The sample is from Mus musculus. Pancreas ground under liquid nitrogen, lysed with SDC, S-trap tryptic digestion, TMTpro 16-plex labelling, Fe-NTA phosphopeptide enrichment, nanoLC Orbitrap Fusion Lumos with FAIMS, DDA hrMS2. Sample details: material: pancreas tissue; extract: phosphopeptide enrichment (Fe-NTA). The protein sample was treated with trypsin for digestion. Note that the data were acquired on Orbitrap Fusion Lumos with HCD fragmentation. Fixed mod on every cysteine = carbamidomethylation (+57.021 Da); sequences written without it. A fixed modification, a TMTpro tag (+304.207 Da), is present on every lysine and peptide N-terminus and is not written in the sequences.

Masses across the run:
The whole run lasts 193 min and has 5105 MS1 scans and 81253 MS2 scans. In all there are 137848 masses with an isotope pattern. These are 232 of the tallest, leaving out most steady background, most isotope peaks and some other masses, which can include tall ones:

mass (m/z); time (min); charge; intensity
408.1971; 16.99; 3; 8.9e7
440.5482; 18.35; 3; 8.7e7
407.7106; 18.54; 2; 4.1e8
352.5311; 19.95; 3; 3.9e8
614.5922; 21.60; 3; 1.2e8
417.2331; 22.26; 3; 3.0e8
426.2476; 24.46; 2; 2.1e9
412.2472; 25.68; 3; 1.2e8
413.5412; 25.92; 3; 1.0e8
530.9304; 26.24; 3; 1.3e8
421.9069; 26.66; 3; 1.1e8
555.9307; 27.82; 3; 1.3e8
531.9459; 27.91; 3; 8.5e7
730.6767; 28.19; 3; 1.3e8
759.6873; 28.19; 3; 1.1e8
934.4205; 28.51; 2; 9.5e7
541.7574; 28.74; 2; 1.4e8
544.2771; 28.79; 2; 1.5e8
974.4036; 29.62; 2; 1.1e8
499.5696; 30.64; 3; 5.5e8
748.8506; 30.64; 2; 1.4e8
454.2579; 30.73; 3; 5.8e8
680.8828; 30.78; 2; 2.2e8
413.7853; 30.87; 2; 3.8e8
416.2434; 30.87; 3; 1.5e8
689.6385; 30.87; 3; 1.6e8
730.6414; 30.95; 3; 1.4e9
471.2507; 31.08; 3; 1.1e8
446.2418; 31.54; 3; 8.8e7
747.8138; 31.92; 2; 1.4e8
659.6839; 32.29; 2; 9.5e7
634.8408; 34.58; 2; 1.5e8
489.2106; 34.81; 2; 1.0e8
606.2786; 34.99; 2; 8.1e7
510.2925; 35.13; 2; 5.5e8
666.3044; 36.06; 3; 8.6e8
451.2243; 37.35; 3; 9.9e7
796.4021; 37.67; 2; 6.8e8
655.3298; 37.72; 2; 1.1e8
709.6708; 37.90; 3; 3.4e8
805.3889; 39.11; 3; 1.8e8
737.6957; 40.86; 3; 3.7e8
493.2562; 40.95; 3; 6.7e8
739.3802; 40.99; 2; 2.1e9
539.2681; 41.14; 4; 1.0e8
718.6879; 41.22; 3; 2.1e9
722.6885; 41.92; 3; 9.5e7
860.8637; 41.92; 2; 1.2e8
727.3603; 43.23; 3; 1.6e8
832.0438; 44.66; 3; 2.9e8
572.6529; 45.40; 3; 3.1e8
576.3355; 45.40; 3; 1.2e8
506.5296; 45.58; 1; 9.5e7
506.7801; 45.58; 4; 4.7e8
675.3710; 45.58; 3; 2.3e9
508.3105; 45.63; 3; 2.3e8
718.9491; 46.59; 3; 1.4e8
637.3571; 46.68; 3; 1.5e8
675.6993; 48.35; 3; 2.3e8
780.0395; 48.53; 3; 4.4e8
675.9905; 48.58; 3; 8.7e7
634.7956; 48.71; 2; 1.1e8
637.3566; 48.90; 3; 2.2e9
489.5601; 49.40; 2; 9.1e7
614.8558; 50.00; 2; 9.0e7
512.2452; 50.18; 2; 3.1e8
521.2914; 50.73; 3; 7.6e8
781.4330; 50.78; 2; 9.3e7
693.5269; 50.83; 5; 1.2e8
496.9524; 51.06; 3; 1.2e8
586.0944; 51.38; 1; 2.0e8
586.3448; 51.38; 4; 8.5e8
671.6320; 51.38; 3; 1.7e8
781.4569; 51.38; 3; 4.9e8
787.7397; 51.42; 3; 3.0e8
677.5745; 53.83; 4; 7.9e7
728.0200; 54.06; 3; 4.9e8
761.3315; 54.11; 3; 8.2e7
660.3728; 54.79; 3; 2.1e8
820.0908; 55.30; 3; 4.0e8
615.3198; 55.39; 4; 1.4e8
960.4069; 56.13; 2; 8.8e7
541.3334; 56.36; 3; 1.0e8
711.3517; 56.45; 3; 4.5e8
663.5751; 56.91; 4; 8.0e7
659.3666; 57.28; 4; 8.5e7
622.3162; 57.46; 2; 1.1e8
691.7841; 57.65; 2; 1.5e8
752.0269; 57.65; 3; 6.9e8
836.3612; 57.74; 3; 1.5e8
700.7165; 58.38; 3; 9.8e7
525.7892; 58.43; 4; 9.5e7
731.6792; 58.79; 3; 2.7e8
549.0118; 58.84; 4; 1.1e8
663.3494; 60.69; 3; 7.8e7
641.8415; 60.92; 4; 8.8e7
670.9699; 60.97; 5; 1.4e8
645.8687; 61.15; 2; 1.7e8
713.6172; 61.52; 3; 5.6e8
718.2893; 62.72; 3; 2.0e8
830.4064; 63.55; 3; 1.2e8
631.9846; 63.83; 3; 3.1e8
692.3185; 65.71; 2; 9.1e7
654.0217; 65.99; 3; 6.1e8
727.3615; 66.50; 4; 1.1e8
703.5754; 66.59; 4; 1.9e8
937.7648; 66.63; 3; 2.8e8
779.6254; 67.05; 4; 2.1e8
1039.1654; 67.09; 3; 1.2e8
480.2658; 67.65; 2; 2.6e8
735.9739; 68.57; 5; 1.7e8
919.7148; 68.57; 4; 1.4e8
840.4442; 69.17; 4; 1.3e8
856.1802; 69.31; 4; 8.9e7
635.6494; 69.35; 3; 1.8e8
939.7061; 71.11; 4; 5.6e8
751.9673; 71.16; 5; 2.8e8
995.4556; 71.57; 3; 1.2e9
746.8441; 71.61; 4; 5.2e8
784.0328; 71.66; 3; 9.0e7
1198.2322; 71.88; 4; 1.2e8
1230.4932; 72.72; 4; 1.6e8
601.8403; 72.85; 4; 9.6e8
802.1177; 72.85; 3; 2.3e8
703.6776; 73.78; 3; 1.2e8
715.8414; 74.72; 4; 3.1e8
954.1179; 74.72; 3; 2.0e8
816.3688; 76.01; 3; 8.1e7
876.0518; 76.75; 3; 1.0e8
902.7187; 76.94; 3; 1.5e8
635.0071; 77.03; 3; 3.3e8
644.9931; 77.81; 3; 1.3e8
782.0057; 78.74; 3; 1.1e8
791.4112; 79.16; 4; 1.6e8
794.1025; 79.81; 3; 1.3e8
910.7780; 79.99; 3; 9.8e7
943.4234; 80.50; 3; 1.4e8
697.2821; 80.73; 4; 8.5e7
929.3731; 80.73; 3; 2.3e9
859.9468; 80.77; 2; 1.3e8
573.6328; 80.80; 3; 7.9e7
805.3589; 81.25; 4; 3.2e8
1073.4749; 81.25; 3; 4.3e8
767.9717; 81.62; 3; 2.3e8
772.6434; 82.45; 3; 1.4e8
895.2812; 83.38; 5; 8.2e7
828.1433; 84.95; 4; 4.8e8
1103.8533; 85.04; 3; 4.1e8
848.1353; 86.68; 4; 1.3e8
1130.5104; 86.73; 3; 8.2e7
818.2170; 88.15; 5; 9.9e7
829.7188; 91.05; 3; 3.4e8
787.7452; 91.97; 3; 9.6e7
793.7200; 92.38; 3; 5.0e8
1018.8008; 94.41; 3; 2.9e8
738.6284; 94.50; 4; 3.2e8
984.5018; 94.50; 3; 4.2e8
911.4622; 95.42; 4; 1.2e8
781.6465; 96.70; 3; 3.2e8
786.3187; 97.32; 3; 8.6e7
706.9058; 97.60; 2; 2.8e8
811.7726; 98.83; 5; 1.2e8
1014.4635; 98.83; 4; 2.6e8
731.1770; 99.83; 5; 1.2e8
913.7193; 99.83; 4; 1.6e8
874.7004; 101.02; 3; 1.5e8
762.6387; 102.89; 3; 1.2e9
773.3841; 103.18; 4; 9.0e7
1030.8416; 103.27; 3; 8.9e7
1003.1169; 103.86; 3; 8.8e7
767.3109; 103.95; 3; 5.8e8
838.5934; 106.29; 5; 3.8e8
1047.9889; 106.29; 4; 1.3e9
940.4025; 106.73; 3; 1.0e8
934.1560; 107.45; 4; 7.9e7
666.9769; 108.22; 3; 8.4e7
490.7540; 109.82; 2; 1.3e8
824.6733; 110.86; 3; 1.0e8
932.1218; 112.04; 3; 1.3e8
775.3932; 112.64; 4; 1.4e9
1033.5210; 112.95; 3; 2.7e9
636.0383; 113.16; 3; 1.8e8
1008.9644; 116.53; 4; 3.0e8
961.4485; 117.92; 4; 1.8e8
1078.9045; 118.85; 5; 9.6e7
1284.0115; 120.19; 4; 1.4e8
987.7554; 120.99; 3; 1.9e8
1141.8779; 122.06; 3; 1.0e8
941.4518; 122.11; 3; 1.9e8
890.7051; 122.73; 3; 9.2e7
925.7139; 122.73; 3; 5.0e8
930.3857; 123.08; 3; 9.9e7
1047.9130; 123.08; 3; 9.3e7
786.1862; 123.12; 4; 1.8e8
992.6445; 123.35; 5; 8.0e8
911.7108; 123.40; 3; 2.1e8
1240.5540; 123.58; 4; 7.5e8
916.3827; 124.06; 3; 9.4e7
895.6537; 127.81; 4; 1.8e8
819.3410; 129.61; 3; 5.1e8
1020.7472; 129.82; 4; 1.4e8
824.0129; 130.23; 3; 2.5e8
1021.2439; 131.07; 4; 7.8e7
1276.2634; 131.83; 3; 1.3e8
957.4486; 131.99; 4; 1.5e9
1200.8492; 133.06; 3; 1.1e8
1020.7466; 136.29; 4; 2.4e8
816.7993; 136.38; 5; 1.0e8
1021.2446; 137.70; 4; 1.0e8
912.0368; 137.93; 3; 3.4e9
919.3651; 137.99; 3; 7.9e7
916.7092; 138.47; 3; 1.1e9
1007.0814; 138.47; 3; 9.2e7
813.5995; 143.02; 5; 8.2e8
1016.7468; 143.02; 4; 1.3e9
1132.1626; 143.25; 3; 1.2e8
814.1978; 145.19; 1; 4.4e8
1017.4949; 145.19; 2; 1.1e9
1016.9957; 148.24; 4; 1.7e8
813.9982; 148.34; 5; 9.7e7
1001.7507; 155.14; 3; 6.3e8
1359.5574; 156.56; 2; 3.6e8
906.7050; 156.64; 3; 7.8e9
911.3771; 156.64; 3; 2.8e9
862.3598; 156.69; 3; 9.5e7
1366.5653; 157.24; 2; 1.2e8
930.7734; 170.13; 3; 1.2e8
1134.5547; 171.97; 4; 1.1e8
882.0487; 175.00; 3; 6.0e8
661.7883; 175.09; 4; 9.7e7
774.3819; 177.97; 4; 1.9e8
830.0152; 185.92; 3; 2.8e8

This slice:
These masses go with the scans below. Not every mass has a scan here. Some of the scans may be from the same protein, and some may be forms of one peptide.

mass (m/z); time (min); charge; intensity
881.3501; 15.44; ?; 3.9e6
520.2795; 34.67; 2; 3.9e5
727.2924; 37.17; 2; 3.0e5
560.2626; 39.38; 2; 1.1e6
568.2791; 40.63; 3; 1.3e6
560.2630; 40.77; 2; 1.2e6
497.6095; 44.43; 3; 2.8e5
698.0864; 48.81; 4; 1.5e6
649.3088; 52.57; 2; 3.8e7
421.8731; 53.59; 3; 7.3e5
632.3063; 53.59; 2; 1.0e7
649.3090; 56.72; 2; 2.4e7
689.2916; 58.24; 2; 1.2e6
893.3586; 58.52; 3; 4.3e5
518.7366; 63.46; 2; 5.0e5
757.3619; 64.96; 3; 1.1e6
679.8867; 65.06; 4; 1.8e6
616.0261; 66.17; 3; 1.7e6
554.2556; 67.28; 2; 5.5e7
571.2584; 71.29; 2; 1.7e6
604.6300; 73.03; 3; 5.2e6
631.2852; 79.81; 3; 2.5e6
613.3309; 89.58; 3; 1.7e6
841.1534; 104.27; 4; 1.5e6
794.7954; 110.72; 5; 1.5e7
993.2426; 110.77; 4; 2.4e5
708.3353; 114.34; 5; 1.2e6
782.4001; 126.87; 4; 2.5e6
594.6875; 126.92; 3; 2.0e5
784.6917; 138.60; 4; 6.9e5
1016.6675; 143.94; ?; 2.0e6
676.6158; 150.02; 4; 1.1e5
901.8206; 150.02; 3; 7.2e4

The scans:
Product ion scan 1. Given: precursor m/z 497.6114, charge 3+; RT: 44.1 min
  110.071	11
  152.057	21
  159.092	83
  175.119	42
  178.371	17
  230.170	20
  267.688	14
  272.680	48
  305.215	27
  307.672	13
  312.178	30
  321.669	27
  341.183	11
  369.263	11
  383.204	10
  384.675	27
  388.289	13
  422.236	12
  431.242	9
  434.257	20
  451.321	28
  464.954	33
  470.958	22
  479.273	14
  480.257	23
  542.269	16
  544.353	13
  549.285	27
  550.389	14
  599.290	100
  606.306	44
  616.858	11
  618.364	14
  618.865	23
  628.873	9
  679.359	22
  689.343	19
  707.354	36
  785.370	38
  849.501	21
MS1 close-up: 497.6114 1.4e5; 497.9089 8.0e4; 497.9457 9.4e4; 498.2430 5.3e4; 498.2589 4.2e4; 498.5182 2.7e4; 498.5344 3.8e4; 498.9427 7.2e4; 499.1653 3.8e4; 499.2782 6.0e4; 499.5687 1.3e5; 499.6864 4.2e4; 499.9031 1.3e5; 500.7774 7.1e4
Assigned peaks:
| m/z | ion |
|---|---|
| 451.321 | y1 +K |
| 550.389 | y2 +V |
| 849.501 | y5 +PSD |
| 321.669 | b2++ +RT(+79.97) |
| 544.353 | b2-H3PO4 |
| 272.680 | b2-H3PO4++ |
| 422.236 | b5-H3PO4++ |
| 464.954 | p-H3PO4+++ |
| 305.215 | intact tag |
Plausible peptides:
- RT(+79.97)PSDVK, probability 95%

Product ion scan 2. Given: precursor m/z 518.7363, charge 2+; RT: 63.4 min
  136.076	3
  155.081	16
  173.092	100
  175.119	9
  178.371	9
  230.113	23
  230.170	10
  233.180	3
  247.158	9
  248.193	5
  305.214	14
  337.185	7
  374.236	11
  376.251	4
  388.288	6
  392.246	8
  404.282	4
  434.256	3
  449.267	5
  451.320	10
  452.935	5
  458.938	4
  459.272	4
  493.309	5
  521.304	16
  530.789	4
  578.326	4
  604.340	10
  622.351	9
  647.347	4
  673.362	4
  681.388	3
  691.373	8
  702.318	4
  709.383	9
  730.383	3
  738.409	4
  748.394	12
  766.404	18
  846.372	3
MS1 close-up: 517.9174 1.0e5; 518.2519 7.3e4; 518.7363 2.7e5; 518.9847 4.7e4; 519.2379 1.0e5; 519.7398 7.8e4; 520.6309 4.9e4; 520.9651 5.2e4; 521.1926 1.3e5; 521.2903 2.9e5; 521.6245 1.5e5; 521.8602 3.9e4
Assigned peaks:
| m/z | ion |
|---|---|
| 173.092 | y2 +PG |
| 230.113 | y3 +G |
| 155.081 | y2-H2O |
| 521.304 | b2-H3PO4 |
| 622.351 | b3-H3PO4 |
| 702.318 | b3-H2O |
| 709.383 | b4-H3PO4 |
| 766.404 | b5-H3PO4 |
| 846.372 | b5-H2O |
| 305.214 | intact tag |
Plausible peptides:
- S(+79.97)FTSGPG, probability 50%
- SFT(+79.97)SGPG, probability 35%
- SFTS(+79.97)GPG, probability 10%

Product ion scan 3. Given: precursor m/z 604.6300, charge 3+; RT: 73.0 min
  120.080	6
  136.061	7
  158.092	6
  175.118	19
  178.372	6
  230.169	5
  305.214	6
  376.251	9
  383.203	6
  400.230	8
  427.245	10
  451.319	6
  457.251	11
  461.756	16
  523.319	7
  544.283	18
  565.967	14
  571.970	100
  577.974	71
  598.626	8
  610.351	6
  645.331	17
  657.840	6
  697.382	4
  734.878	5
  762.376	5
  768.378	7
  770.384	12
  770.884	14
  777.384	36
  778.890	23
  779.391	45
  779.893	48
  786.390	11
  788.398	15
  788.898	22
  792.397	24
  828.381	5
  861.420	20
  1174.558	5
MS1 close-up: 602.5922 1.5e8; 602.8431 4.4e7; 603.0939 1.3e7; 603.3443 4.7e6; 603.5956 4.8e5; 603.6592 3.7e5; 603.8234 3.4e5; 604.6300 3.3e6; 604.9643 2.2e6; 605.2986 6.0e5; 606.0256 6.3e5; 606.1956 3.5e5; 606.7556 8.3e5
Assigned peaks:
| m/z | ion |
|---|---|
| 175.118 | y1 +R |
| 400.230 | y4 +PGA |
| 457.251 | y5 +G |
| 544.283 | y6 +S |
| 645.331 | y7 +T |
| 792.397 | y8 +F |
| 376.251 | b1 +A |
| 523.319 | b2 +F |
| 610.351 | b3 +S |
| 697.382 | b4 +S |
| 427.245 | b5++ +R |
| 158.092 | y1-NH3 |
| 383.203 | y4-NH3 |
| 861.420 | y9-H3PO4 |
| 461.756 | b6-H3PO4++ |
| 657.840 | b10-H3PO4++ |
| 734.878 | b12-H3PO4++ |
| 571.970 | p-H3PO4+++ |
| 598.626 | p-H2O+++ |
| 120.080 | imm. F |
| 305.214 | intact tag |
Plausible peptides:
- AFSSRS(+79.97)FTSGPGAR, probability 99%

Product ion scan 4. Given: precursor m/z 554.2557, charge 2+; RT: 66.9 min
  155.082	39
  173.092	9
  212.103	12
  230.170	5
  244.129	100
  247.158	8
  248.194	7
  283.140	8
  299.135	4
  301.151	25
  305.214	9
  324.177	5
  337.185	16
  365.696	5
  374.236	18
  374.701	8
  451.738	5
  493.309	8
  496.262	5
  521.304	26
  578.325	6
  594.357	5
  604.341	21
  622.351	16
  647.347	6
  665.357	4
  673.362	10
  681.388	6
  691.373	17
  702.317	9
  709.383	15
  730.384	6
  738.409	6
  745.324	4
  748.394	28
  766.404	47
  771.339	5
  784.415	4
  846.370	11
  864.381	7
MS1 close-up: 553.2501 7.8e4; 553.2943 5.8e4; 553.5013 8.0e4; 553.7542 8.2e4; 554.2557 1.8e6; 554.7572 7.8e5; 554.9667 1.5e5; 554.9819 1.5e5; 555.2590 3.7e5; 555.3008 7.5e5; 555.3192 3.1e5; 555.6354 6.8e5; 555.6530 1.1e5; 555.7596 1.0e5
Assigned peaks:
| m/z | ion |
|---|---|
| 244.129 | y3 +PGA |
| 301.151 | y4 +G |
| 864.381 | b5 |
| 283.140 | y4-H2O |
| 521.304 | b2-H3PO4 |
| 622.351 | b3-H3PO4 |
| 702.317 | b3-H2O |
| 709.383 | b4-H3PO4 |
| 766.404 | b5-H3PO4 |
| 846.370 | b5-H2O |
| 155.082 | int(GP) |
| 212.103 | int(GPG) |
| 299.135 | int(SGPG) |
| 305.214 | intact tag |
Plausible peptides:
- S(+79.97)FTSGPGA, probability 80%

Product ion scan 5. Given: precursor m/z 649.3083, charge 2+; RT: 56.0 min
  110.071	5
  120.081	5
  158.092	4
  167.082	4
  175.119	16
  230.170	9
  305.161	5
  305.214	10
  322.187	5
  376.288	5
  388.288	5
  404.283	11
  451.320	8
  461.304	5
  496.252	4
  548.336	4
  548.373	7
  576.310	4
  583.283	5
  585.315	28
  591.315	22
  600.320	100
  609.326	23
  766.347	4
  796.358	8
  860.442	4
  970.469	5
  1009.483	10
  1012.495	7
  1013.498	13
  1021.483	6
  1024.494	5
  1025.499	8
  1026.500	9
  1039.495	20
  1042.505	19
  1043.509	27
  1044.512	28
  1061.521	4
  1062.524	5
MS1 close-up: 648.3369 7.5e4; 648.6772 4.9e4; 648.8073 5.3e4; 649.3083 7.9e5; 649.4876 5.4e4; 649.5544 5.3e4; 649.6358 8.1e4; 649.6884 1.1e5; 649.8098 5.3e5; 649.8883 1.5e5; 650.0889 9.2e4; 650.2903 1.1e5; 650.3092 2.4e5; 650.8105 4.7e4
Assigned peaks:
| m/z | ion |
|---|---|
| 175.119 | y1 +R |
| 322.187 | y2 +F |
| 496.252 | y4 +SS |
| 583.283 | y5 +S |
| 404.283 | b1 +V |
| 461.304 | b2 +G |
| 548.336 | b3 +S |
| 158.092 | y1-NH3 |
| 305.161 | y2-NH3 |
| 796.358 | y8-H3PO4 |
| 376.288 | a1 |
| 600.320 | p-H3PO4++ |
| 120.081 | imm. F |
| 305.214 | intact tag |
Plausible peptides:
- VGSS(+79.97)SSSFR, probability 80%
- VGS(+79.97)SSSSFR, probability 15%
- VGSSS(+79.97)SSFR, probability 5%

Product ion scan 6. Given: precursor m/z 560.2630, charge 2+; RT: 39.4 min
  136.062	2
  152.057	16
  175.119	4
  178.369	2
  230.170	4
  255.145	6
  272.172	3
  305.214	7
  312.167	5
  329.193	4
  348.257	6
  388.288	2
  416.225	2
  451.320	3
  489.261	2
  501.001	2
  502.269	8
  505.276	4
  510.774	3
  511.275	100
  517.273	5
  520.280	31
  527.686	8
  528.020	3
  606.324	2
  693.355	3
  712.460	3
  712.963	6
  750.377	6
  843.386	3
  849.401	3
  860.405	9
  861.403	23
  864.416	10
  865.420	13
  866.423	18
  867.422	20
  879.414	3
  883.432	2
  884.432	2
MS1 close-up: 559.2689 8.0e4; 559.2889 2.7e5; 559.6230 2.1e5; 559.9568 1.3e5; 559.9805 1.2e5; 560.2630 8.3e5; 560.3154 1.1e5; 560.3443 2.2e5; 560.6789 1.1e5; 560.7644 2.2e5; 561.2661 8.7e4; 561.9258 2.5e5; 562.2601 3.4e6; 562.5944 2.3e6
Assigned peaks:
| m/z | ion |
|---|---|
| 175.119 | y1 +R |
| 272.172 | y2 +P |
| 329.193 | y3 +G |
| 416.225 | y4 +S |
| 517.273 | y5 +T |
| 255.145 | y2-NH3 |
| 312.167 | y3-NH3 |
| 505.276 | b2-H3PO4 |
| 606.324 | b3-H3PO4 |
| 693.355 | b4-H3PO4 |
| 750.377 | b5-H3PO4 |
| 511.275 | p-H3PO4++ |
| 305.214 | intact tag |
Plausible peptides:
- MS(+79.97)TSGPR, probability 99%

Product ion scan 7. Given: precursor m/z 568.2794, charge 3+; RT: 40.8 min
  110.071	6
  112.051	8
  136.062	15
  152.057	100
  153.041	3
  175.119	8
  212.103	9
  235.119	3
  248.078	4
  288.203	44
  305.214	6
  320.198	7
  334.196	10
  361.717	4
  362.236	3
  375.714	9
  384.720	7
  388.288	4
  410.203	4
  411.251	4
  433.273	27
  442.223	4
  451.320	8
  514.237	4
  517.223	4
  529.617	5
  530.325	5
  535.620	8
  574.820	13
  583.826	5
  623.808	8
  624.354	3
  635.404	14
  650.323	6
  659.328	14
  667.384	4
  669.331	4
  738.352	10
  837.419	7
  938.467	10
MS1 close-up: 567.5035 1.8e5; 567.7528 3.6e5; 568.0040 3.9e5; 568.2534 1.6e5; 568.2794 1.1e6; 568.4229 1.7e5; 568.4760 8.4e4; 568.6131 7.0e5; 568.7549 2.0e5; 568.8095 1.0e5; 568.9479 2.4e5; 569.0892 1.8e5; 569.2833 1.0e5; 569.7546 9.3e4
Assigned peaks:
| m/z | ion |
|---|---|
| 175.119 | y1 +R |
| 288.203 | y2 +I |
| 669.331 | y5 +HED |
| 362.236 | b1 +G |
| 433.273 | b2 +A |
| 530.325 | b3 +P |
| 667.384 | b4 +H |
| 334.196 | b4++ |
| 384.720 | b5++ +T |
| 738.352 | y6-H3PO4 |
| 837.419 | y7-H3PO4 |
| 938.467 | y8-H3PO4 |
| 375.714 | b5-H2O++ |
| 659.328 | b10-H3PO4++ |
| 535.620 | p-H3PO4+++ |
| 235.119 | int(PH) |
| 110.071 | imm. H |
| 305.214 | intact tag |
Plausible peptides:
- GAPHTVS(+79.97)HEDIR, probability 98%

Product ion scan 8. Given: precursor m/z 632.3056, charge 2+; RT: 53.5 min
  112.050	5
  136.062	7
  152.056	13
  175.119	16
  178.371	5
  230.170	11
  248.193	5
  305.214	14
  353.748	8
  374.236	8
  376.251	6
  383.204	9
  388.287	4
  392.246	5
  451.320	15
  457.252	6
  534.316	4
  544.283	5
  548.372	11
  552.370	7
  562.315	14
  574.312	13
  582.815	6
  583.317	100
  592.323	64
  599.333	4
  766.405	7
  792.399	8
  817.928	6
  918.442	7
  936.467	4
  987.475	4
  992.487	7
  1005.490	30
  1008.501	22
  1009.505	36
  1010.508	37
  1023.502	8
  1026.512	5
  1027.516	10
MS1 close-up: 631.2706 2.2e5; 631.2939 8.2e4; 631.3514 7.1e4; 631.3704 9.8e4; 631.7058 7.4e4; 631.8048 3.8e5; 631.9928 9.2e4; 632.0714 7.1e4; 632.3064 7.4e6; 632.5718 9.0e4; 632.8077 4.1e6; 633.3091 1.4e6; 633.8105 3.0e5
Compared with scan 3, the neutral mass is about 548.27 Da lighter. Recurring here: scan 3's y1, y5, y6 and y8.
Assigned peaks:
| m/z | ion |
|---|---|
| 175.119 | y1 +R |
| 457.252 | y5 |
| 544.283 | y6 +S |
| 792.399 | y8 +FT |
| 383.204 | y4-NH3 |
| 766.405 | b5-H3PO4 |
| 583.317 | p-H3PO4++ |
| 305.214 | intact tag |
Plausible peptides:
- S(+79.97)FTSGPGAR, probability 85%
- SFT(+79.97)SGPGAR, probability 10%

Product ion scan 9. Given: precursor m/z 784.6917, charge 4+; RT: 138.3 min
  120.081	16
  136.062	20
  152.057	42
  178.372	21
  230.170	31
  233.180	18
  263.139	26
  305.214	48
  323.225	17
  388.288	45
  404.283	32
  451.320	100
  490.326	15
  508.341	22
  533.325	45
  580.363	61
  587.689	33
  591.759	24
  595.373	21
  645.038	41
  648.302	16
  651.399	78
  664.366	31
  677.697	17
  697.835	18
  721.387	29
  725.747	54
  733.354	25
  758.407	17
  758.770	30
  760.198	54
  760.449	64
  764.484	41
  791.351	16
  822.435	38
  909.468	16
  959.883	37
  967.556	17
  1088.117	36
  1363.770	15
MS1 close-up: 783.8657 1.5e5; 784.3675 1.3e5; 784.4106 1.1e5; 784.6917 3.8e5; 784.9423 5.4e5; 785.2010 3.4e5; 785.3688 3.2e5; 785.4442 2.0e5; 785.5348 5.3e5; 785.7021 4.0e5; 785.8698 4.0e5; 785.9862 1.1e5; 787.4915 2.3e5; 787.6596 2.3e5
Assigned peaks:
| m/z | ion |
|---|---|
| 451.320 | y1 +K |
| 580.363 | y2 +E |
| 651.399 | y3 +A |
| 764.484 | y4 +L |
| 490.326 | b3++ +KLE |
| 677.697 | b12+++ |
| 758.407 | b14+++ +LE |
| 1088.117 | b14-H3PO4++ |
| 760.198 | p-H3PO4++++ |
| 305.214 | intact tag |
| 760.449 | p-H3PO4++++ isotope |
Plausible peptides:
- KLELS(+79.97)ENRISGDLEVLAEK, probability 55%
- KLELSENRIS(+79.97)GDLEVLAEK, probability 35%

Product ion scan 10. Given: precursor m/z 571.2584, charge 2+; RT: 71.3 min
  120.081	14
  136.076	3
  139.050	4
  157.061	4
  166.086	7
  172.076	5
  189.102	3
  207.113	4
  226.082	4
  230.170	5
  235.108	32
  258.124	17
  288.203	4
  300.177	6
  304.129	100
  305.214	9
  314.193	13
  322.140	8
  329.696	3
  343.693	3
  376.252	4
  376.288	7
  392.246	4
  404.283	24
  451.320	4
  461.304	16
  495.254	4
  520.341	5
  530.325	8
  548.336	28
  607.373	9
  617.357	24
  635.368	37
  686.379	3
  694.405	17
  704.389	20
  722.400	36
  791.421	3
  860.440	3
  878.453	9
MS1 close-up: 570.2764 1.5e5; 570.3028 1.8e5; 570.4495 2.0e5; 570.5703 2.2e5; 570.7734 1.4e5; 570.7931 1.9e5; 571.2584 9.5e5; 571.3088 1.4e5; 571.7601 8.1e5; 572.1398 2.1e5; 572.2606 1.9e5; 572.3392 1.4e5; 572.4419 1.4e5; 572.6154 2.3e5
Assigned peaks:
| m/z | ion |
|---|---|
| 166.086 | y1 +F |
| 404.283 | b1 +V |
| 461.304 | b2 +G |
| 548.336 | b3 +S |
| 635.368 | b4 +S |
| 722.400 | b5 +S |
| 235.108 | y2-H3PO4 |
| 322.140 | y3-H3PO4 |
| 530.325 | b3-H2O |
| 617.357 | b4-H2O |
| 704.389 | b5-H2O |
| 791.421 | b6-H2O |
| 878.453 | b7-H3PO4 |
| 376.288 | a1 |
| 520.341 | a3 |
| 607.373 | a4 |
| 694.405 | a5 |
| 120.081 | imm. F |
| 305.214 | intact tag |
Plausible peptides:
- VGSSSSS(+79.97)F, probability 85%
- VGSSSS(+79.97)SF, probability 10%

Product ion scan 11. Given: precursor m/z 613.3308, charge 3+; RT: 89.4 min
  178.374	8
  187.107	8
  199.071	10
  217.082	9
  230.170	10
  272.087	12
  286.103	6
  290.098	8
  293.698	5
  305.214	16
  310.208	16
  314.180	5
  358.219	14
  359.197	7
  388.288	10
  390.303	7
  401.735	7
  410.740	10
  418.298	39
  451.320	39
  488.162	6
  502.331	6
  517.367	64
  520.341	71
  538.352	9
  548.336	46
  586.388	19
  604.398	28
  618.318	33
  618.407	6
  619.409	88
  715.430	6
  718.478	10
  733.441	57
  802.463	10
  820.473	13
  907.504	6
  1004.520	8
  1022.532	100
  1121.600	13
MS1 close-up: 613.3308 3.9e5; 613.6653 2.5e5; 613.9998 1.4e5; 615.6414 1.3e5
Assigned peaks:
| m/z | ion |
|---|---|
| 451.320 | y1 +K |
| 618.318 | y2 +S(+79.97) |
| 359.197 | y3++ +V |
| 418.298 | b1 +L |
| 517.367 | b2 +V |
| 604.398 | b3 +S |
| 733.441 | b4 +E |
| 820.473 | b5 +S |
| 907.504 | b6 +S |
| 1022.532 | b7 +D |
| 1121.600 | b8 +V |
| 520.341 | y2-H3PO4 |
| 619.409 | y3-H3PO4 |
| 310.208 | y3-H3PO4++ |
| 718.478 | y4-H3PO4 |
| 586.388 | b3-H2O |
| 715.430 | b4-H2O |
| 802.463 | b5-H2O |
| 1004.520 | b7-H2O |
| 390.303 | a1 |
| 187.107 | int(VS) |
| 199.071 | int(SE-H2O) |
| 217.082 | int(SE) |
| 272.087 | int(SSD-H2O) |
| 290.098 | int(SSD) |
| 305.214 | intact tag |
Plausible peptides:
- LVSESSDVVS(+79.97)K, probability 99%

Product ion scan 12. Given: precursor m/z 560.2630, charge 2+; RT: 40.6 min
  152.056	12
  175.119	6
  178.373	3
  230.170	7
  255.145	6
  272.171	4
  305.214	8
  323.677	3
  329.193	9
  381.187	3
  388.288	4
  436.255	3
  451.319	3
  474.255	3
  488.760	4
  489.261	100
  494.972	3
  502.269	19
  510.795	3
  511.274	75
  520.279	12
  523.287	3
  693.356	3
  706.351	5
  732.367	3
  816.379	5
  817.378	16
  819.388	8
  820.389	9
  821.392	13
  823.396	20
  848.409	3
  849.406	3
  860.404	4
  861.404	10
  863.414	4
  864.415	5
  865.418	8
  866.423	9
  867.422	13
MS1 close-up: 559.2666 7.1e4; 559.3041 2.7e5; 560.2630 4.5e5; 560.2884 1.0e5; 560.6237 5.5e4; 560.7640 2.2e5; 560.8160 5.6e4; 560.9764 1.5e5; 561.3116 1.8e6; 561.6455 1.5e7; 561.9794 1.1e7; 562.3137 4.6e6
The same precursor as scan 6. A modification may sit on another residue here, which would move the fragments between the two sites. Recurring here: scan 6's y1, y2 and y3.
Assigned peaks:
| m/z | ion |
|---|---|
| 175.119 | y1 +R |
| 272.171 | y2 +P |
| 329.193 | y3 +G |
| 436.255 | b1 +M |
| 523.287 | b2 +S |
| 255.145 | y2-NH3 |
| 693.356 | b4-H3PO4 |
| 511.274 | p-H3PO4++ |
| 305.214 | intact tag |
Plausible peptides:
- MSTS(+79.97)GPR, probability 55%
- MST(+79.97)SGPR, probability 35%

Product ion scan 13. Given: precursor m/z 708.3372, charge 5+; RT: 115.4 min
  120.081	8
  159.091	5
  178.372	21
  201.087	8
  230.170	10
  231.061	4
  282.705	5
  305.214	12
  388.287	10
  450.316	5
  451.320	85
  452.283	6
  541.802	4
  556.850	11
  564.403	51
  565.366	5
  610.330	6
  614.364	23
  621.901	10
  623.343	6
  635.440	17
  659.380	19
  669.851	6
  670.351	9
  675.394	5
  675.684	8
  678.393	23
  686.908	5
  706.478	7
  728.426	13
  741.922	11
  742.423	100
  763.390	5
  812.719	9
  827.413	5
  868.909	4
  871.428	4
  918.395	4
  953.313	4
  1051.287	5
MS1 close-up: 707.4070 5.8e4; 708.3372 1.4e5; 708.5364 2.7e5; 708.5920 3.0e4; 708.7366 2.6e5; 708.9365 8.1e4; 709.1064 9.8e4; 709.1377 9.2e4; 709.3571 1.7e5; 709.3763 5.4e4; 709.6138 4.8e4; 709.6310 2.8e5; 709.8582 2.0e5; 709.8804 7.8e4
Assigned peaks:
| m/z | ion |
|---|---|
| 451.320 | y1 +K |
| 564.403 | y2 +L |
| 282.705 | y2++ |
| 635.440 | y3 +A |
| 706.478 | y4 +A |
| 452.283 | b1 +F |
| 565.366 | b2 +I |
| 556.850 | b4++ +DK |
| 614.364 | b5++ +D |
| 678.393 | b6++ +Q |
| 742.423 | b7++ +Q |
| 201.087 | int(AE) |
| 231.061 | int(DD) |
| 120.081 | imm. F |
| 305.214 | intact tag |
Plausible peptides:
- FIDKDQQPS(+79.97)GS(+79.97)EGEDDDAEAALK, probability 90%

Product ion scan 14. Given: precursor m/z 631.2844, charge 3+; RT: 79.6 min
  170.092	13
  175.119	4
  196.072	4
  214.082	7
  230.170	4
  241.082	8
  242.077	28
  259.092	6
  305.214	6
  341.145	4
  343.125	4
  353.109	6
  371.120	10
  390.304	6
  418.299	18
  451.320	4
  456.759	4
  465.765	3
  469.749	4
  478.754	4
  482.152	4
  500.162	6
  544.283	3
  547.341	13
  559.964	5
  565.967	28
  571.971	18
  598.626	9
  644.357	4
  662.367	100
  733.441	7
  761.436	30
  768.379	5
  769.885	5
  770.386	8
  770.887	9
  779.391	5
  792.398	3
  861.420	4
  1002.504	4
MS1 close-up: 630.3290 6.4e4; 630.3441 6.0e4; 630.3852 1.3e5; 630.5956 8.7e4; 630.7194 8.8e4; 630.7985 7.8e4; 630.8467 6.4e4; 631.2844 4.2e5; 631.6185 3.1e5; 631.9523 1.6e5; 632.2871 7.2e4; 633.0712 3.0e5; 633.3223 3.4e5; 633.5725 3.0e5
Assigned peaks:
| m/z | ion |
|---|---|
| 175.119 | y1 +R |
| 544.283 | y6 |
| 792.398 | y8 +FT |
| 861.420 | y9-H3PO4 |
| 598.626 | p-H3PO4+++ |
| 305.214 | intact tag |
Plausible peptides:
- AFS(+79.97)SRS(+79.97)FTSGPGAR, probability 35%
- AFSS(+79.97)RS(+79.97)FTSGPGAR, probability 30%
- AFS(+79.97)S(+79.97)RSFTSGPGAR, probability 15%

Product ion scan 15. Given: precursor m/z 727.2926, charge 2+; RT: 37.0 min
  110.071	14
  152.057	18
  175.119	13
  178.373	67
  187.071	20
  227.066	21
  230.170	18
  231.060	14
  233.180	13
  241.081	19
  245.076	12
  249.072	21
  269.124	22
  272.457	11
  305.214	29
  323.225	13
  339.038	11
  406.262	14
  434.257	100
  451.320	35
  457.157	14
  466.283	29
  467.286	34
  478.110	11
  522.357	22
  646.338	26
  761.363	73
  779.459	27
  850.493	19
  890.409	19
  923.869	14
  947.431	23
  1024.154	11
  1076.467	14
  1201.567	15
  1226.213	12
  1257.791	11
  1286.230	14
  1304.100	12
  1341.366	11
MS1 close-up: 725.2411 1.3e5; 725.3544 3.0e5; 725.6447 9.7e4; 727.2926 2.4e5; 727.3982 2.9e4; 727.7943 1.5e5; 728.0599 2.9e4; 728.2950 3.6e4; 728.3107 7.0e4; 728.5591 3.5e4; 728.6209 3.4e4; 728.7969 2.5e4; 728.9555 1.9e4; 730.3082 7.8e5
Assigned peaks:
| m/z | ion |
|---|---|
| 249.072 | y2 +DD |
| 434.257 | b1 +E |
| 646.338 | b3 +PD |
| 761.363 | b4 +D |
| 890.409 | b5 +E |
| 947.431 | b6 +G |
| 1076.467 | b7 +E |
| 231.060 | y2-H2O |
| 406.262 | a1 |
| 457.157 | int(PDDE) |
| 305.214 | intact tag |
Plausible peptides:
- EPDDEGEEDD, probability 99%

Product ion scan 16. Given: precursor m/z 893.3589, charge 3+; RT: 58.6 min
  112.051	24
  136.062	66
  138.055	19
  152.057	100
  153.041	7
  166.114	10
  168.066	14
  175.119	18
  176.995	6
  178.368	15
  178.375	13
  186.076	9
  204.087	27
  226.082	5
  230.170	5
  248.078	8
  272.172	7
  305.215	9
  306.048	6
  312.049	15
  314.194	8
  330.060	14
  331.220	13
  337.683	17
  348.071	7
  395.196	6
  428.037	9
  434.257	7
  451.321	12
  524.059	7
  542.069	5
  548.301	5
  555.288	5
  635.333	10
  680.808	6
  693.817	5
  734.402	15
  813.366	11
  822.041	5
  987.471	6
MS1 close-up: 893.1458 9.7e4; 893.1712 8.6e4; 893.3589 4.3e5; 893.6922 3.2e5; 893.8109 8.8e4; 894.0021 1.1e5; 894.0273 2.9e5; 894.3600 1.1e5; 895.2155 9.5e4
Assigned peaks:
| m/z | ion |
|---|---|
| 175.119 | y1 +R |
| 331.220 | y2 +R |
| 166.114 | y2++ |
| 337.683 | y5++ +VED |
| 395.196 | y6++ +D |
| 434.257 | b1 +E |
| 548.301 | b2 +N |
| 635.333 | b3 +S |
| 734.402 | b4 +V |
| 314.194 | y2-NH3 |
| 305.215 | intact tag |
Plausible peptides:
- ENSVCS(+79.97)DTSES(+79.97)SAADVEDRR, probability 20%
- ENSVCS(+79.97)DTSESS(+79.97)AADVEDRR, probability 20%
- ENSVCS(+79.97)DTS(+79.97)ESSAADVEDRR, probability 15%
- ENSVCS(+79.97)DT(+79.97)SESSAADVEDRR, probability 10%

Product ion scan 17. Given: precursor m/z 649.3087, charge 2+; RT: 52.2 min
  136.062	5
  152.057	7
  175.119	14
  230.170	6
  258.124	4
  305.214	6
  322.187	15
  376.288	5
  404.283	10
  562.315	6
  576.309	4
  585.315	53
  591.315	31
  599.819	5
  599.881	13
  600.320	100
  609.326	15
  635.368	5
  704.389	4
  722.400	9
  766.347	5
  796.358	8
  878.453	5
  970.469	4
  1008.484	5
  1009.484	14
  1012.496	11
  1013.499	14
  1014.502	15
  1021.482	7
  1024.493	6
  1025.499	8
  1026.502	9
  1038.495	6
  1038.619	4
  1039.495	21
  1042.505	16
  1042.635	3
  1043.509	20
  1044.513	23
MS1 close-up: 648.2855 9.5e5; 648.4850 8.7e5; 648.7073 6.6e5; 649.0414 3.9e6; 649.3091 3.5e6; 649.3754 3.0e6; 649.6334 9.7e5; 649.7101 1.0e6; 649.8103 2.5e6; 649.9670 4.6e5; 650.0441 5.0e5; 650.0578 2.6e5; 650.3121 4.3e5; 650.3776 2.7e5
Compared with scan 10, this peptide measures about 156.10 Da heavier. Recurring here: scan 10's b1, b4 and b5. Moved by the same mass: that scan's y1 to 322.187 (y2 here).
Assigned peaks:
| m/z | ion |
|---|---|
| 175.119 | y1 +R |
| 322.187 | y2 +F |
| 404.283 | b1 +V |
| 635.368 | b4 +GSS |
| 722.400 | b5 +S |
| 796.358 | y8-H3PO4 |
| 704.389 | b5-H2O |
| 878.453 | b7-H3PO4 |
| 376.288 | a1 |
| 600.320 | p-H3PO4++ |
| 305.214 | intact tag |
Plausible peptides:
- VGSSSSS(+79.97)FR, probability 75%
- VGSSSS(+79.97)SFR, probability 20%
- VGSSS(+79.97)SSFR, probability 5%

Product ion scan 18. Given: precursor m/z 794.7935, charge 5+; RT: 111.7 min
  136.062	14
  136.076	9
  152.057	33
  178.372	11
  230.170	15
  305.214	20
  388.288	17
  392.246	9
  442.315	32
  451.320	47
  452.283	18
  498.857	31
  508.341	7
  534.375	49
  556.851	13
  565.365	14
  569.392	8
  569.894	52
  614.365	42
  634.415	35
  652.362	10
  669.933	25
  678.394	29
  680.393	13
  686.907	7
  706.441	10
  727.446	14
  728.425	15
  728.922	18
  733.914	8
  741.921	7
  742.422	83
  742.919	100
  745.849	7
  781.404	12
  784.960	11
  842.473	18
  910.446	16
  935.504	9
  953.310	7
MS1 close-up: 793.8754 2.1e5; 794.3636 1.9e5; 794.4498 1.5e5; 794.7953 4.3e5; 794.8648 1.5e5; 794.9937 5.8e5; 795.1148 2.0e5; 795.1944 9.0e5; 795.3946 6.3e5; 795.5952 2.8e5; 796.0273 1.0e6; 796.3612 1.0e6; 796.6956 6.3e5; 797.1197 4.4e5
Relative to scan 13, the neutral mass is about 432.28 Da heavier. The peaks in common include scan 13's b1, b2, b4++, b5++, b6++, b7++ and y1. Shifted by that mass, divided by the ion's charge: scan 13's y2++ to 498.857 (y3++ here).
Assigned peaks:
| m/z | ion |
|---|---|
| 451.320 | y1 +K |
| 442.315 | y2++ +K |
| 498.857 | y3++ +L |
| 534.375 | y4++ +A |
| 569.894 | y5++ +A |
| 634.415 | y6++ +E |
| 669.933 | y7++ +A |
| 727.446 | y8++ +D |
| 784.960 | y9++ +D |
| 842.473 | y10++ +D |
| 935.504 | y12++ +GE |
| 452.283 | b1 +F |
| 565.365 | b2 +I |
| 680.393 | b3 +D |
| 556.851 | b4++ +K |
| 614.365 | b5++ +D |
| 678.394 | b6++ +Q |
| 742.422 | b7++ +Q |
| 733.914 | b7-NH3++ |
| 305.214 | intact tag |
| 742.919 | b7++ isotope |
Plausible peptides:
- FIDKDQQPS(+79.97)GS(+79.97)EGEDDDAEAALKK, probability 99%

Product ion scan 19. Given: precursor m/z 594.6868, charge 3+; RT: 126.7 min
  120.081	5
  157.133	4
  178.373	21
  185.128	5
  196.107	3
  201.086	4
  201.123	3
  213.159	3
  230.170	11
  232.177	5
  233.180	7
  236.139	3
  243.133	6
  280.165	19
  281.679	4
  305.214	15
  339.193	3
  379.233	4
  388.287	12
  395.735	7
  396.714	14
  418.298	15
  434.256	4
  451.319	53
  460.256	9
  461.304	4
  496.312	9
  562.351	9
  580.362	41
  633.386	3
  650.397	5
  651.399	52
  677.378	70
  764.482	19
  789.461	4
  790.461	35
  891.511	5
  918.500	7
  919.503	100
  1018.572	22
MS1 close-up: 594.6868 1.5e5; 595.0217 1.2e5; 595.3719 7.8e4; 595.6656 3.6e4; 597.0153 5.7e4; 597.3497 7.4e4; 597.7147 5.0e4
Assigned peaks:
| m/z | ion |
|---|---|
| 451.319 | y1 +K |
| 580.362 | y2 +E |
| 651.399 | y3 +A |
| 764.482 | y4 +L |
| 418.298 | b1 +I |
| 562.351 | b3 +SG |
| 677.378 | b4 +D |
| 790.461 | b5 +L |
| 919.503 | b6 +E |
| 1018.572 | b7 +V |
| 281.679 | y2-H2O++ |
| 633.386 | y3-H2O |
| 891.511 | a6 |
| 157.133 | int(LA-CO) |
| 185.128 | int(LA) |
| 201.086 | int(AE) |
| 213.159 | int(VL) |
| 243.133 | int(LE) |
| 305.214 | intact tag |
Plausible peptides:
- ISGDLEVLAEK, probability 99%

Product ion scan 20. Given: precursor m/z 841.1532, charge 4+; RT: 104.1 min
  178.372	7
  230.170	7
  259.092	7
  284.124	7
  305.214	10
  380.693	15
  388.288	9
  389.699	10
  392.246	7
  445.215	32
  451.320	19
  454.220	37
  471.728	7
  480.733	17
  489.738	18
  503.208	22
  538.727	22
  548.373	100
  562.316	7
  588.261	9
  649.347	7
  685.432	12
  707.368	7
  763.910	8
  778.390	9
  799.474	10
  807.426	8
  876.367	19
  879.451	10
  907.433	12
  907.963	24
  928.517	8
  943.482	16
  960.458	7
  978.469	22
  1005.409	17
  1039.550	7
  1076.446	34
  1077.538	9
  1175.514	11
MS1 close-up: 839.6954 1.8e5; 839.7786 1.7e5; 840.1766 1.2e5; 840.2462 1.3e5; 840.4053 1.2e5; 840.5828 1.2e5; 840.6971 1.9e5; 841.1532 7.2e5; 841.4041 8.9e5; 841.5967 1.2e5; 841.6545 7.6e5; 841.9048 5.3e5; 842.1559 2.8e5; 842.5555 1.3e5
Assigned peaks:
| m/z | ion |
|---|---|
| 451.320 | y1 +K |
| 548.373 | y2 +P |
| 685.432 | y3 +H |
| 799.474 | y4 +N |
| 928.517 | y5 +E |
| 707.368 | y9++ |
| 763.910 | y10++ +L |
| 807.426 | y11++ +S |
| 879.451 | y13++ +GS |
| 907.963 | y14++ +G |
| 943.482 | y15++ +A |
| 392.246 | b1 +S |
| 876.367 | b5 |
| 1005.409 | b6 +E |
| 1076.446 | b7 +A |
| 1175.514 | b8 +V |
| 1039.550 | y6-NH3 |
| 562.316 | b3-H3PO4 |
| 649.347 | b4-H3PO4 |
| 778.390 | b5-H3PO4 |
| 907.433 | b6-H3PO4 |
| 978.469 | b7-H3PO4 |
| 1077.538 | b8-H3PO4 |
| 259.092 | int(EE) |
| 305.214 | intact tag |
Plausible peptides:
- STS(+79.97)SEEAVATEAGGSSLDELQENHPK, probability 55%
- ST(+79.97)SSEEAVATEAGGSSLDELQENHPK, probability 25%
- STSS(+79.97)EEAVATEAGGSSLDELQENHPK, probability 15%

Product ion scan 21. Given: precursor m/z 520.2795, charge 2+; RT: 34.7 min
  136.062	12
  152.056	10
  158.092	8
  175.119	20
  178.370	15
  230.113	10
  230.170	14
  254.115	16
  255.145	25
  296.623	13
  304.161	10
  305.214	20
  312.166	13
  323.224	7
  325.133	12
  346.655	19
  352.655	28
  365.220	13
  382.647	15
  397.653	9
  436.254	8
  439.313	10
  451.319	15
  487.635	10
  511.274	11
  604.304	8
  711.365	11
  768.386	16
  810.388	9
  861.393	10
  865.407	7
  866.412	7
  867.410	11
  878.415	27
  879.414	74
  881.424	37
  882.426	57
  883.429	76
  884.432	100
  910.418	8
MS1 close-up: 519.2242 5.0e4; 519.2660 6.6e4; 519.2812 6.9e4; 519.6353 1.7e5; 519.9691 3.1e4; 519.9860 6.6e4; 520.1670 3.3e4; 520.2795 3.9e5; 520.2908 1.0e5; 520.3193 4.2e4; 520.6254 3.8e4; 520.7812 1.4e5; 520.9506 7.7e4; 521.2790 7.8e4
Assigned peaks:
| m/z | ion |
|---|---|
| 175.119 | y1 +R |
| 604.304 | y6 |
| 436.254 | b1 +M |
| 711.365 | b4 +STS |
| 768.386 | b5 +G |
| 158.092 | y1-NH3 |
| 255.145 | y2-NH3 |
| 312.166 | y3-NH3 |
| 511.274 | p-H2O++ |
| 305.214 | intact tag |
Plausible peptides:
- MSTSGPR, probability 90%

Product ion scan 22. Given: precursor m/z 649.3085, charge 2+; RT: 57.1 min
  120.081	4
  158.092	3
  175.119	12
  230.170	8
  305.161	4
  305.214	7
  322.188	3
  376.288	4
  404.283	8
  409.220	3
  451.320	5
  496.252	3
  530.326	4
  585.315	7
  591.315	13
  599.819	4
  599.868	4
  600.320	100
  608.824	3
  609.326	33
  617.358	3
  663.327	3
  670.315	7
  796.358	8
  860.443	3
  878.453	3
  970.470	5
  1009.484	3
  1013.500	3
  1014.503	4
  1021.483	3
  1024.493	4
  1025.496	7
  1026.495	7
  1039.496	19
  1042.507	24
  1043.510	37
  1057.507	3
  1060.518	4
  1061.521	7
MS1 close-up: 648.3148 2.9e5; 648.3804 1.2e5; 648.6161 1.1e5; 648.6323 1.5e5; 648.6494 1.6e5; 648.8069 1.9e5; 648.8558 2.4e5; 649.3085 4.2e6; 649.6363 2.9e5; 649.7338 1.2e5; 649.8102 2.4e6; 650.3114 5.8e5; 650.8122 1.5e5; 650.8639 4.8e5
Assigned peaks:
| m/z | ion |
|---|---|
| 175.119 | y1 +R |
| 322.188 | y2 +F |
| 409.220 | y3 +S |
| 496.252 | y4 +S |
| 670.315 | y6 +SS |
| 404.283 | b1 +V |
| 158.092 | y1-NH3 |
| 305.161 | y2-NH3 |
| 796.358 | y8-H3PO4 |
| 530.326 | b3-H3PO4 |
| 617.358 | b4-H3PO4 |
| 878.453 | b7-H3PO4 |
| 376.288 | a1 |
| 600.320 | p-H3PO4++ |
| 120.081 | imm. F |
| 305.214 | intact tag |
Plausible peptides:
- VGS(+79.97)SSSSFR, probability 98%

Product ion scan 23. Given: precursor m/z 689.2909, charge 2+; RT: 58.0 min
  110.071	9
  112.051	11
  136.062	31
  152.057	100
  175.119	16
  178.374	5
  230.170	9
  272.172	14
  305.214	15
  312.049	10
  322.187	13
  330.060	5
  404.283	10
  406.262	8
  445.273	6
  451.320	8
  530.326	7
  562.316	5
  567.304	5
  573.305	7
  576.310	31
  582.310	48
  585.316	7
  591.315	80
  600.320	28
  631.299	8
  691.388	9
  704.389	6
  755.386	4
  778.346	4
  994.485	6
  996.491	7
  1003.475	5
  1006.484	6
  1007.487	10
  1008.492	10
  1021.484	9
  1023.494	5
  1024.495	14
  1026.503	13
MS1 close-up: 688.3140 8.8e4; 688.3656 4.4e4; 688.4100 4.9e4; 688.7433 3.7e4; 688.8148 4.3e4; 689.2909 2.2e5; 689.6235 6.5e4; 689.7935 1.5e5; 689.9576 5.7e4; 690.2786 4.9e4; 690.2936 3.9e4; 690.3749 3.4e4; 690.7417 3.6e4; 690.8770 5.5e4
Assigned peaks:
| m/z | ion |
|---|---|
| 175.119 | y1 +R |
| 322.187 | y2 +F |
| 404.283 | b1 +V |
| 530.326 | b3-H3PO4 |
| 704.389 | b5-H3PO4 |
| 305.214 | intact tag |
Plausible peptides:
- VGS(+79.97)SSSS(+79.97)FR, probability 40%
- VGS(+79.97)SSS(+79.97)SFR, probability 15%
- VGSSS(+79.97)SS(+79.97)FR, probability 10%
- VGSS(+79.97)SSS(+79.97)FR, probability 5%

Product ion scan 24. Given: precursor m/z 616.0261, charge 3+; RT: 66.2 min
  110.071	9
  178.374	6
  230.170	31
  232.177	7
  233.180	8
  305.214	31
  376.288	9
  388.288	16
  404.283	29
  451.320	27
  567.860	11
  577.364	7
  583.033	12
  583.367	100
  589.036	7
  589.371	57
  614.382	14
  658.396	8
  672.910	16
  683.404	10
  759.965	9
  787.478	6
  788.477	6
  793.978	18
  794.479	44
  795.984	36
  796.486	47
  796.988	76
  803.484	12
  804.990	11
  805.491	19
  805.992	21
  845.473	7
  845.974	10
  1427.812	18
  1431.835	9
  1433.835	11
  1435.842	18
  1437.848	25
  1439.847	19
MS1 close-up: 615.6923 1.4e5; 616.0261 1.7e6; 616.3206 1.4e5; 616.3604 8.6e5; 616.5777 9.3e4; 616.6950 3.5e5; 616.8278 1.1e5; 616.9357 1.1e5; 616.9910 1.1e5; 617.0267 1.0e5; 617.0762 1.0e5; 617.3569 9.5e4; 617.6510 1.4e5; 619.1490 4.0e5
Assigned peaks:
| m/z | ion |
|---|---|
| 451.320 | y1 +K |
| 614.382 | y2 +Y |
| 404.283 | b1 +V |
| 683.404 | y3-H3PO4 |
| 672.910 | y6-H3PO4++ |
| 567.860 | b5-H3PO4++ |
| 376.288 | a1 |
| 583.367 | p-H3PO4+++ |
| 305.214 | intact tag |
Plausible peptides:
- VTQKS(+79.97)YK, probability 85%
- VT(+79.97)QKSYK, probability 15%

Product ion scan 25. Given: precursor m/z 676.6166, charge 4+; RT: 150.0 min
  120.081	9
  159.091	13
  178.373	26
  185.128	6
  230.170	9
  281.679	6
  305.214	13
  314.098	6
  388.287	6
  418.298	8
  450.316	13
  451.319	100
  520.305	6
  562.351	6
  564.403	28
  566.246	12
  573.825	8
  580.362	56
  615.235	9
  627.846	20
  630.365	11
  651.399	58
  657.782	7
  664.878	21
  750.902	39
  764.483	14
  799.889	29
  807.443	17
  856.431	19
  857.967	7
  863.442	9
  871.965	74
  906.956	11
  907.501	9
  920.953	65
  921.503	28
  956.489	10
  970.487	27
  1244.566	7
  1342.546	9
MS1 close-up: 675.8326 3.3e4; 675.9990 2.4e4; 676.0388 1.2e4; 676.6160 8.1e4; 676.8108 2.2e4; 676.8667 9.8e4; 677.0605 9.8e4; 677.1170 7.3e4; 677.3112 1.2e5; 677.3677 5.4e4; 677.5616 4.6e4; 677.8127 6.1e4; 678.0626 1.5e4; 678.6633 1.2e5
Relative to scan 19, this peptide measures about 921.40 Da heavier. Shared peaks include that scan's b1, y1, y2, y3 and y4.
Assigned peaks:
| m/z | ion |
|---|---|
| 451.319 | y1 +K |
| 580.362 | y2 +E |
| 651.399 | y3 +A |
| 764.483 | y4 +L |
| 418.298 | b1 +L |
| 573.825 | b7++ |
| 630.365 | b8++ +I |
| 799.889 | b11++ +S(+79.97)GD |
| 856.431 | b12++ +L |
| 920.953 | b13++ +E |
| 970.487 | b14++ +V |
| 562.351 | y2-H2O |
| 281.679 | y2-H2O++ |
| 664.878 | b9-H3PO4++ |
| 750.902 | b11-H3PO4++ |
| 807.443 | b12-H3PO4++ |
| 871.965 | b13-H3PO4++ |
| 921.503 | b14-H3PO4++ |
| 185.128 | int(LA) |
| 305.214 | intact tag |
Plausible peptides:
- LELSENRIS(+79.97)GDLEVLAEK, probability 95%

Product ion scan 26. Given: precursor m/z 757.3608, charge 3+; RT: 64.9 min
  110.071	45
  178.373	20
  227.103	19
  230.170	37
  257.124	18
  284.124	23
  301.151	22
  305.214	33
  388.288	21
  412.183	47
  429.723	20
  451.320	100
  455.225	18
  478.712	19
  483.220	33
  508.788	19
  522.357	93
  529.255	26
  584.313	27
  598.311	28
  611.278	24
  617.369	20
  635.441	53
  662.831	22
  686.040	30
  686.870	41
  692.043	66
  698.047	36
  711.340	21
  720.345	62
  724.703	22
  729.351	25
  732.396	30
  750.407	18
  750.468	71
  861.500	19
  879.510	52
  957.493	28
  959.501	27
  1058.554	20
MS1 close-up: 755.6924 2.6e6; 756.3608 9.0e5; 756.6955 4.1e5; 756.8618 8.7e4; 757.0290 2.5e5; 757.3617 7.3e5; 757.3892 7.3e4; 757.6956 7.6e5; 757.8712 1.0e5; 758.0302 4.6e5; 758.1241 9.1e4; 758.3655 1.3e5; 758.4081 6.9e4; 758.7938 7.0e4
Assigned peaks:
| m/z | ion |
|---|---|
| 451.320 | y1 +K |
| 522.357 | y2 +A |
| 635.441 | y3 +L |
| 750.468 | y4 +D |
| 879.510 | y5 +E |
| 508.788 | y6++ +H |
| 861.500 | y5-H2O |
| 617.369 | b3-H3PO4 |
| 732.396 | b4-H3PO4 |
| 478.712 | b6-H3PO4++ |
| 724.703 | p-H3PO4+++ |
| 110.071 | imm. H |
| 305.214 | intact tag |
Plausible peptides:
- RSS(+79.97)DGS(+79.97)LSHEDLAK, probability 50%
- RS(+79.97)SDGS(+79.97)LSHEDLAK, probability 30%
- RSSDGS(+79.97)LS(+79.97)HEDLAK, probability 10%

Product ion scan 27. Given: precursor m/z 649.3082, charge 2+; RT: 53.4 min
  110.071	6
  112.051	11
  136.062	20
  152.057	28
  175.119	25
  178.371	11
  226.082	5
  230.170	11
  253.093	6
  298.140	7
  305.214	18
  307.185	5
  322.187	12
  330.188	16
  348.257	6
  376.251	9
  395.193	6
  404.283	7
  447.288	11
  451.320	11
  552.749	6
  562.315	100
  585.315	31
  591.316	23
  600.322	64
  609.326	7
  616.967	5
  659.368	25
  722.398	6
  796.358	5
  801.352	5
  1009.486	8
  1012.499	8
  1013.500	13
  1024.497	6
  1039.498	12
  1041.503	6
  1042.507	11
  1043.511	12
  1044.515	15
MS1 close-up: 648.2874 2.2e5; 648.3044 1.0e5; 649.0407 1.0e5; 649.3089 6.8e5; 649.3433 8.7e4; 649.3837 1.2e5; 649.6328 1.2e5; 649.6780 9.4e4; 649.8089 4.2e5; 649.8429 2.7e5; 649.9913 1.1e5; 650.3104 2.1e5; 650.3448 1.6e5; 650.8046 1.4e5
The same precursor as scan 22, but 4 min earlier. A modification may sit on another residue here, which would move the fragments between the two sites. Shared peaks include scan 22's b1, y1 and y2.
Assigned peaks:
| m/z | ion |
|---|---|
| 175.119 | y1 +R |
| 322.187 | y2 +F |
| 404.283 | b1 +V |
| 722.398 | b5 |
| 796.358 | y8-H3PO4 |
| 600.322 | p-H3PO4++ |
| 305.214 | intact tag |
Plausible peptides:
- VGSSSSS(+79.97)FR, probability 55%
- VGSSSS(+79.97)SFR, probability 20%
- VGSS(+79.97)SSSFR, probability 5%
- VGS(+79.97)SSSSFR, probability 5%

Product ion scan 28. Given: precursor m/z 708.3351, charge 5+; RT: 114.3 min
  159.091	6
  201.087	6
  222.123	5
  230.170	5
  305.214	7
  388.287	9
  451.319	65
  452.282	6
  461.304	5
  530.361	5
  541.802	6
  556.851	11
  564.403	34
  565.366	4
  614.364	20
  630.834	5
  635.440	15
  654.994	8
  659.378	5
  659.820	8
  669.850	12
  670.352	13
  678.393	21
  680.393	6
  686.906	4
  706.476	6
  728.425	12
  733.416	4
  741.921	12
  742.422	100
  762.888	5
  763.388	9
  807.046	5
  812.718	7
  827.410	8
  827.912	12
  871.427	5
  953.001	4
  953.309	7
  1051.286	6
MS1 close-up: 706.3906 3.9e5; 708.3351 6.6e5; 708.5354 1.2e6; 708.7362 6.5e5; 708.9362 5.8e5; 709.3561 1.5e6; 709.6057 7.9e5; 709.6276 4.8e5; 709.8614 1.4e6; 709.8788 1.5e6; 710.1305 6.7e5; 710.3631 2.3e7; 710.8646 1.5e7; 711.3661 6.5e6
Same precursor as scan 13. Recurring here: that scan's b4++, b5++, b6++, b7++, y1, y2, y3 and y4.
Assigned peaks:
| m/z | ion |
|---|---|
| 451.319 | y1 +K |
| 564.403 | y2 +L |
| 635.440 | y3 +A |
| 706.476 | y4 +A |
| 452.282 | b1 +F |
| 565.366 | b2 +I |
| 680.393 | b3 +D |
| 556.851 | b4++ +K |
| 614.364 | b5++ +D |
| 678.393 | b6++ +Q |
| 742.422 | b7++ +Q |
| 733.416 | b7-H2O++ |
| 201.087 | int(AE) |
| 305.214 | intact tag |
Plausible peptides:
- FIDKDQQPS(+79.97)GS(+79.97)EGEDDDAEAALK, probability 99%

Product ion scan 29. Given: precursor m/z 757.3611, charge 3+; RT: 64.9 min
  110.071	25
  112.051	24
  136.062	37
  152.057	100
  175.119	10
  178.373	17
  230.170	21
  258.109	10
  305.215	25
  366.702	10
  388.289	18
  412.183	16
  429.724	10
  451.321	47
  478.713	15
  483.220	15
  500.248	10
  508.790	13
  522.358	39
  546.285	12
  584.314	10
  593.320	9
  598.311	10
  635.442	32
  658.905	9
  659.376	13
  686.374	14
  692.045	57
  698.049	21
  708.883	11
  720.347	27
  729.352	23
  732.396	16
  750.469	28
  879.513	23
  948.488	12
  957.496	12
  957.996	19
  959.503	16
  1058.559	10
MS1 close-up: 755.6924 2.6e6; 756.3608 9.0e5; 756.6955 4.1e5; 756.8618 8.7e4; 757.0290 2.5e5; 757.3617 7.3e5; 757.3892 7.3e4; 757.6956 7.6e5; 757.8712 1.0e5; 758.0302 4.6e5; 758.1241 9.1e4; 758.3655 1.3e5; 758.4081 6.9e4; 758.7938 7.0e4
Assigned peaks:
| m/z | ion |
|---|---|
| 451.321 | y1 +K |
| 522.358 | y2 +A |
| 635.442 | y3 +L |
| 750.469 | y4 +D |
| 879.513 | y5 +E |
| 508.790 | y6++ +H |
| 732.396 | b4-H3PO4 |
| 366.702 | b4-H3PO4++ |
| 478.713 | b6-H3PO4++ |
| 110.071 | imm. H |
| 305.215 | intact tag |
Plausible peptides:
- RS(+79.97)SDGS(+79.97)LSHEDLAK, probability 50%
- RSS(+79.97)DGS(+79.97)LSHEDLAK, probability 45%

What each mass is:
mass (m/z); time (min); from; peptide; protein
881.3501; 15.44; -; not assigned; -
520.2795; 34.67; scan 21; MSTSGPR; Krt8 (or a close relative)
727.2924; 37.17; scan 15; EPDDEGEEDD; Anp32a
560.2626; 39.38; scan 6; MS(+79.97)TSGPR; Krt8 (or a close relative)
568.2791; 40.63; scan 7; GAPHTVS(+79.97)HEDIR; Ppfia1
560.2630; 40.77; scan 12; MSTS(+79.97)GPR (site uncertain); Krt8 (or a close relative)
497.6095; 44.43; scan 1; RT(+79.97)PSDVK; Anp32a (or a close relative)
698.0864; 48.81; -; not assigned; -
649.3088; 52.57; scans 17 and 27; VGSSSSS(+79.97)FR (site uncertain); Krt8 (or a close relative)
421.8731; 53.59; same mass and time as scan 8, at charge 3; S(+79.97)FTSGPGAR (site uncertain); Krt8 (or a close relative)
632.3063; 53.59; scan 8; S(+79.97)FTSGPGAR (site uncertain); Krt8 (or a close relative)
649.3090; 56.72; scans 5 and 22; VGS(+79.97)SSSSFR; Krt8 (or a close relative)
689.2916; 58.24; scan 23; VGS(+79.97)SSSS(+79.97)FR (only a guess); Krt8 (or a close relative), if the peptide is right
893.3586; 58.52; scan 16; ENSVCS(+79.97)DTSES(+79.97)SAADVEDRR (only a guess); Uri1, if the peptide is right
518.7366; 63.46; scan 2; S(+79.97)FTSGPG (site uncertain); Krt8 (or a close relative)
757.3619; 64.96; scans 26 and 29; RSS(+79.97)DGS(+79.97)LSHEDLAK (site uncertain); Ppfia1
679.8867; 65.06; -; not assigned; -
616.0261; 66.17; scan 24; VTQKS(+79.97)YK (site uncertain); Krt8 (or a close relative)
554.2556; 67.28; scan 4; S(+79.97)FTSGPGA (uncertain); Krt8 (or a close relative), if the peptide is right
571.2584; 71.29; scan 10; VGSSSSS(+79.97)F (site uncertain); Krt8 (or a close relative)
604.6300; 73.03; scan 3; AFSSRS(+79.97)FTSGPGAR; Krt8 (or a close relative)
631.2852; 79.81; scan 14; AFS(+79.97)SRS(+79.97)FTSGPGAR (only a guess); Krt8 (or a close relative), if the peptide is right
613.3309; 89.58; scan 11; LVSESSDVVS(+79.97)K; Krt8 (or a close relative)
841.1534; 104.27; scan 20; STS(+79.97)SEEAVATEAGGSSLDELQENHPK (site uncertain); Uri1
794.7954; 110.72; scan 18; FIDKDQQPS(+79.97)GS(+79.97)EGEDDDAEAALKK; Thumpd1
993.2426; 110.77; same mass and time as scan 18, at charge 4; FIDKDQQPS(+79.97)GS(+79.97)EGEDDDAEAALKK; Thumpd1
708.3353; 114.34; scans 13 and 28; FIDKDQQPS(+79.97)GS(+79.97)EGEDDDAEAALK; Thumpd1
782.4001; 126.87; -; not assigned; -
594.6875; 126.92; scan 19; ISGDLEVLAEK; Anp32a (or a close relative)
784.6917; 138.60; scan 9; KLELS(+79.97)ENRISGDLEVLAEK (site uncertain); Anp32a (or a close relative)
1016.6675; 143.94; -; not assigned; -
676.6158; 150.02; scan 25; LELSENRIS(+79.97)GDLEVLAEK; Anp32a (or a close relative)
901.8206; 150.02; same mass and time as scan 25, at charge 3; LELSENRIS(+79.97)GDLEVLAEK; Anp32a (or a close relative)

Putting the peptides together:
- Scans 1, 9, 15, 19 and 25: 5 peptides of Acidic leucine-rich nuclear phosphoprotein 32 family member A (Anp32a, O35381). These scans cover residues 14-20, 68-86 and 238-247 of its 247 residues. 4 of the peptides could also come from a close relative.
- Scans 2, 3, 5, 6, 8, 10, 11, 12, 17, 21, 22, 24 and 27: 8 peptides of Keratin, type II cytoskeletal 8 (Krt8, P11679). These scans cover residues 5-32, 41-49 and 480-490 of its 490 residues. Scans 4, 14 and 23 may belong here too.
- Scans 7, 26 and 29: 2 peptides of Liprin-alpha 1 (Ppfia1, B8QI33). These scans cover residues 237-250 and 791-802 of its 1267 residues.
- Scans 13, 18 and 28: 2 peptides of THUMP domain-containing protein 1 (Thumpd1, Q99J36). These scans cover residues 78-101 of its 350 residues.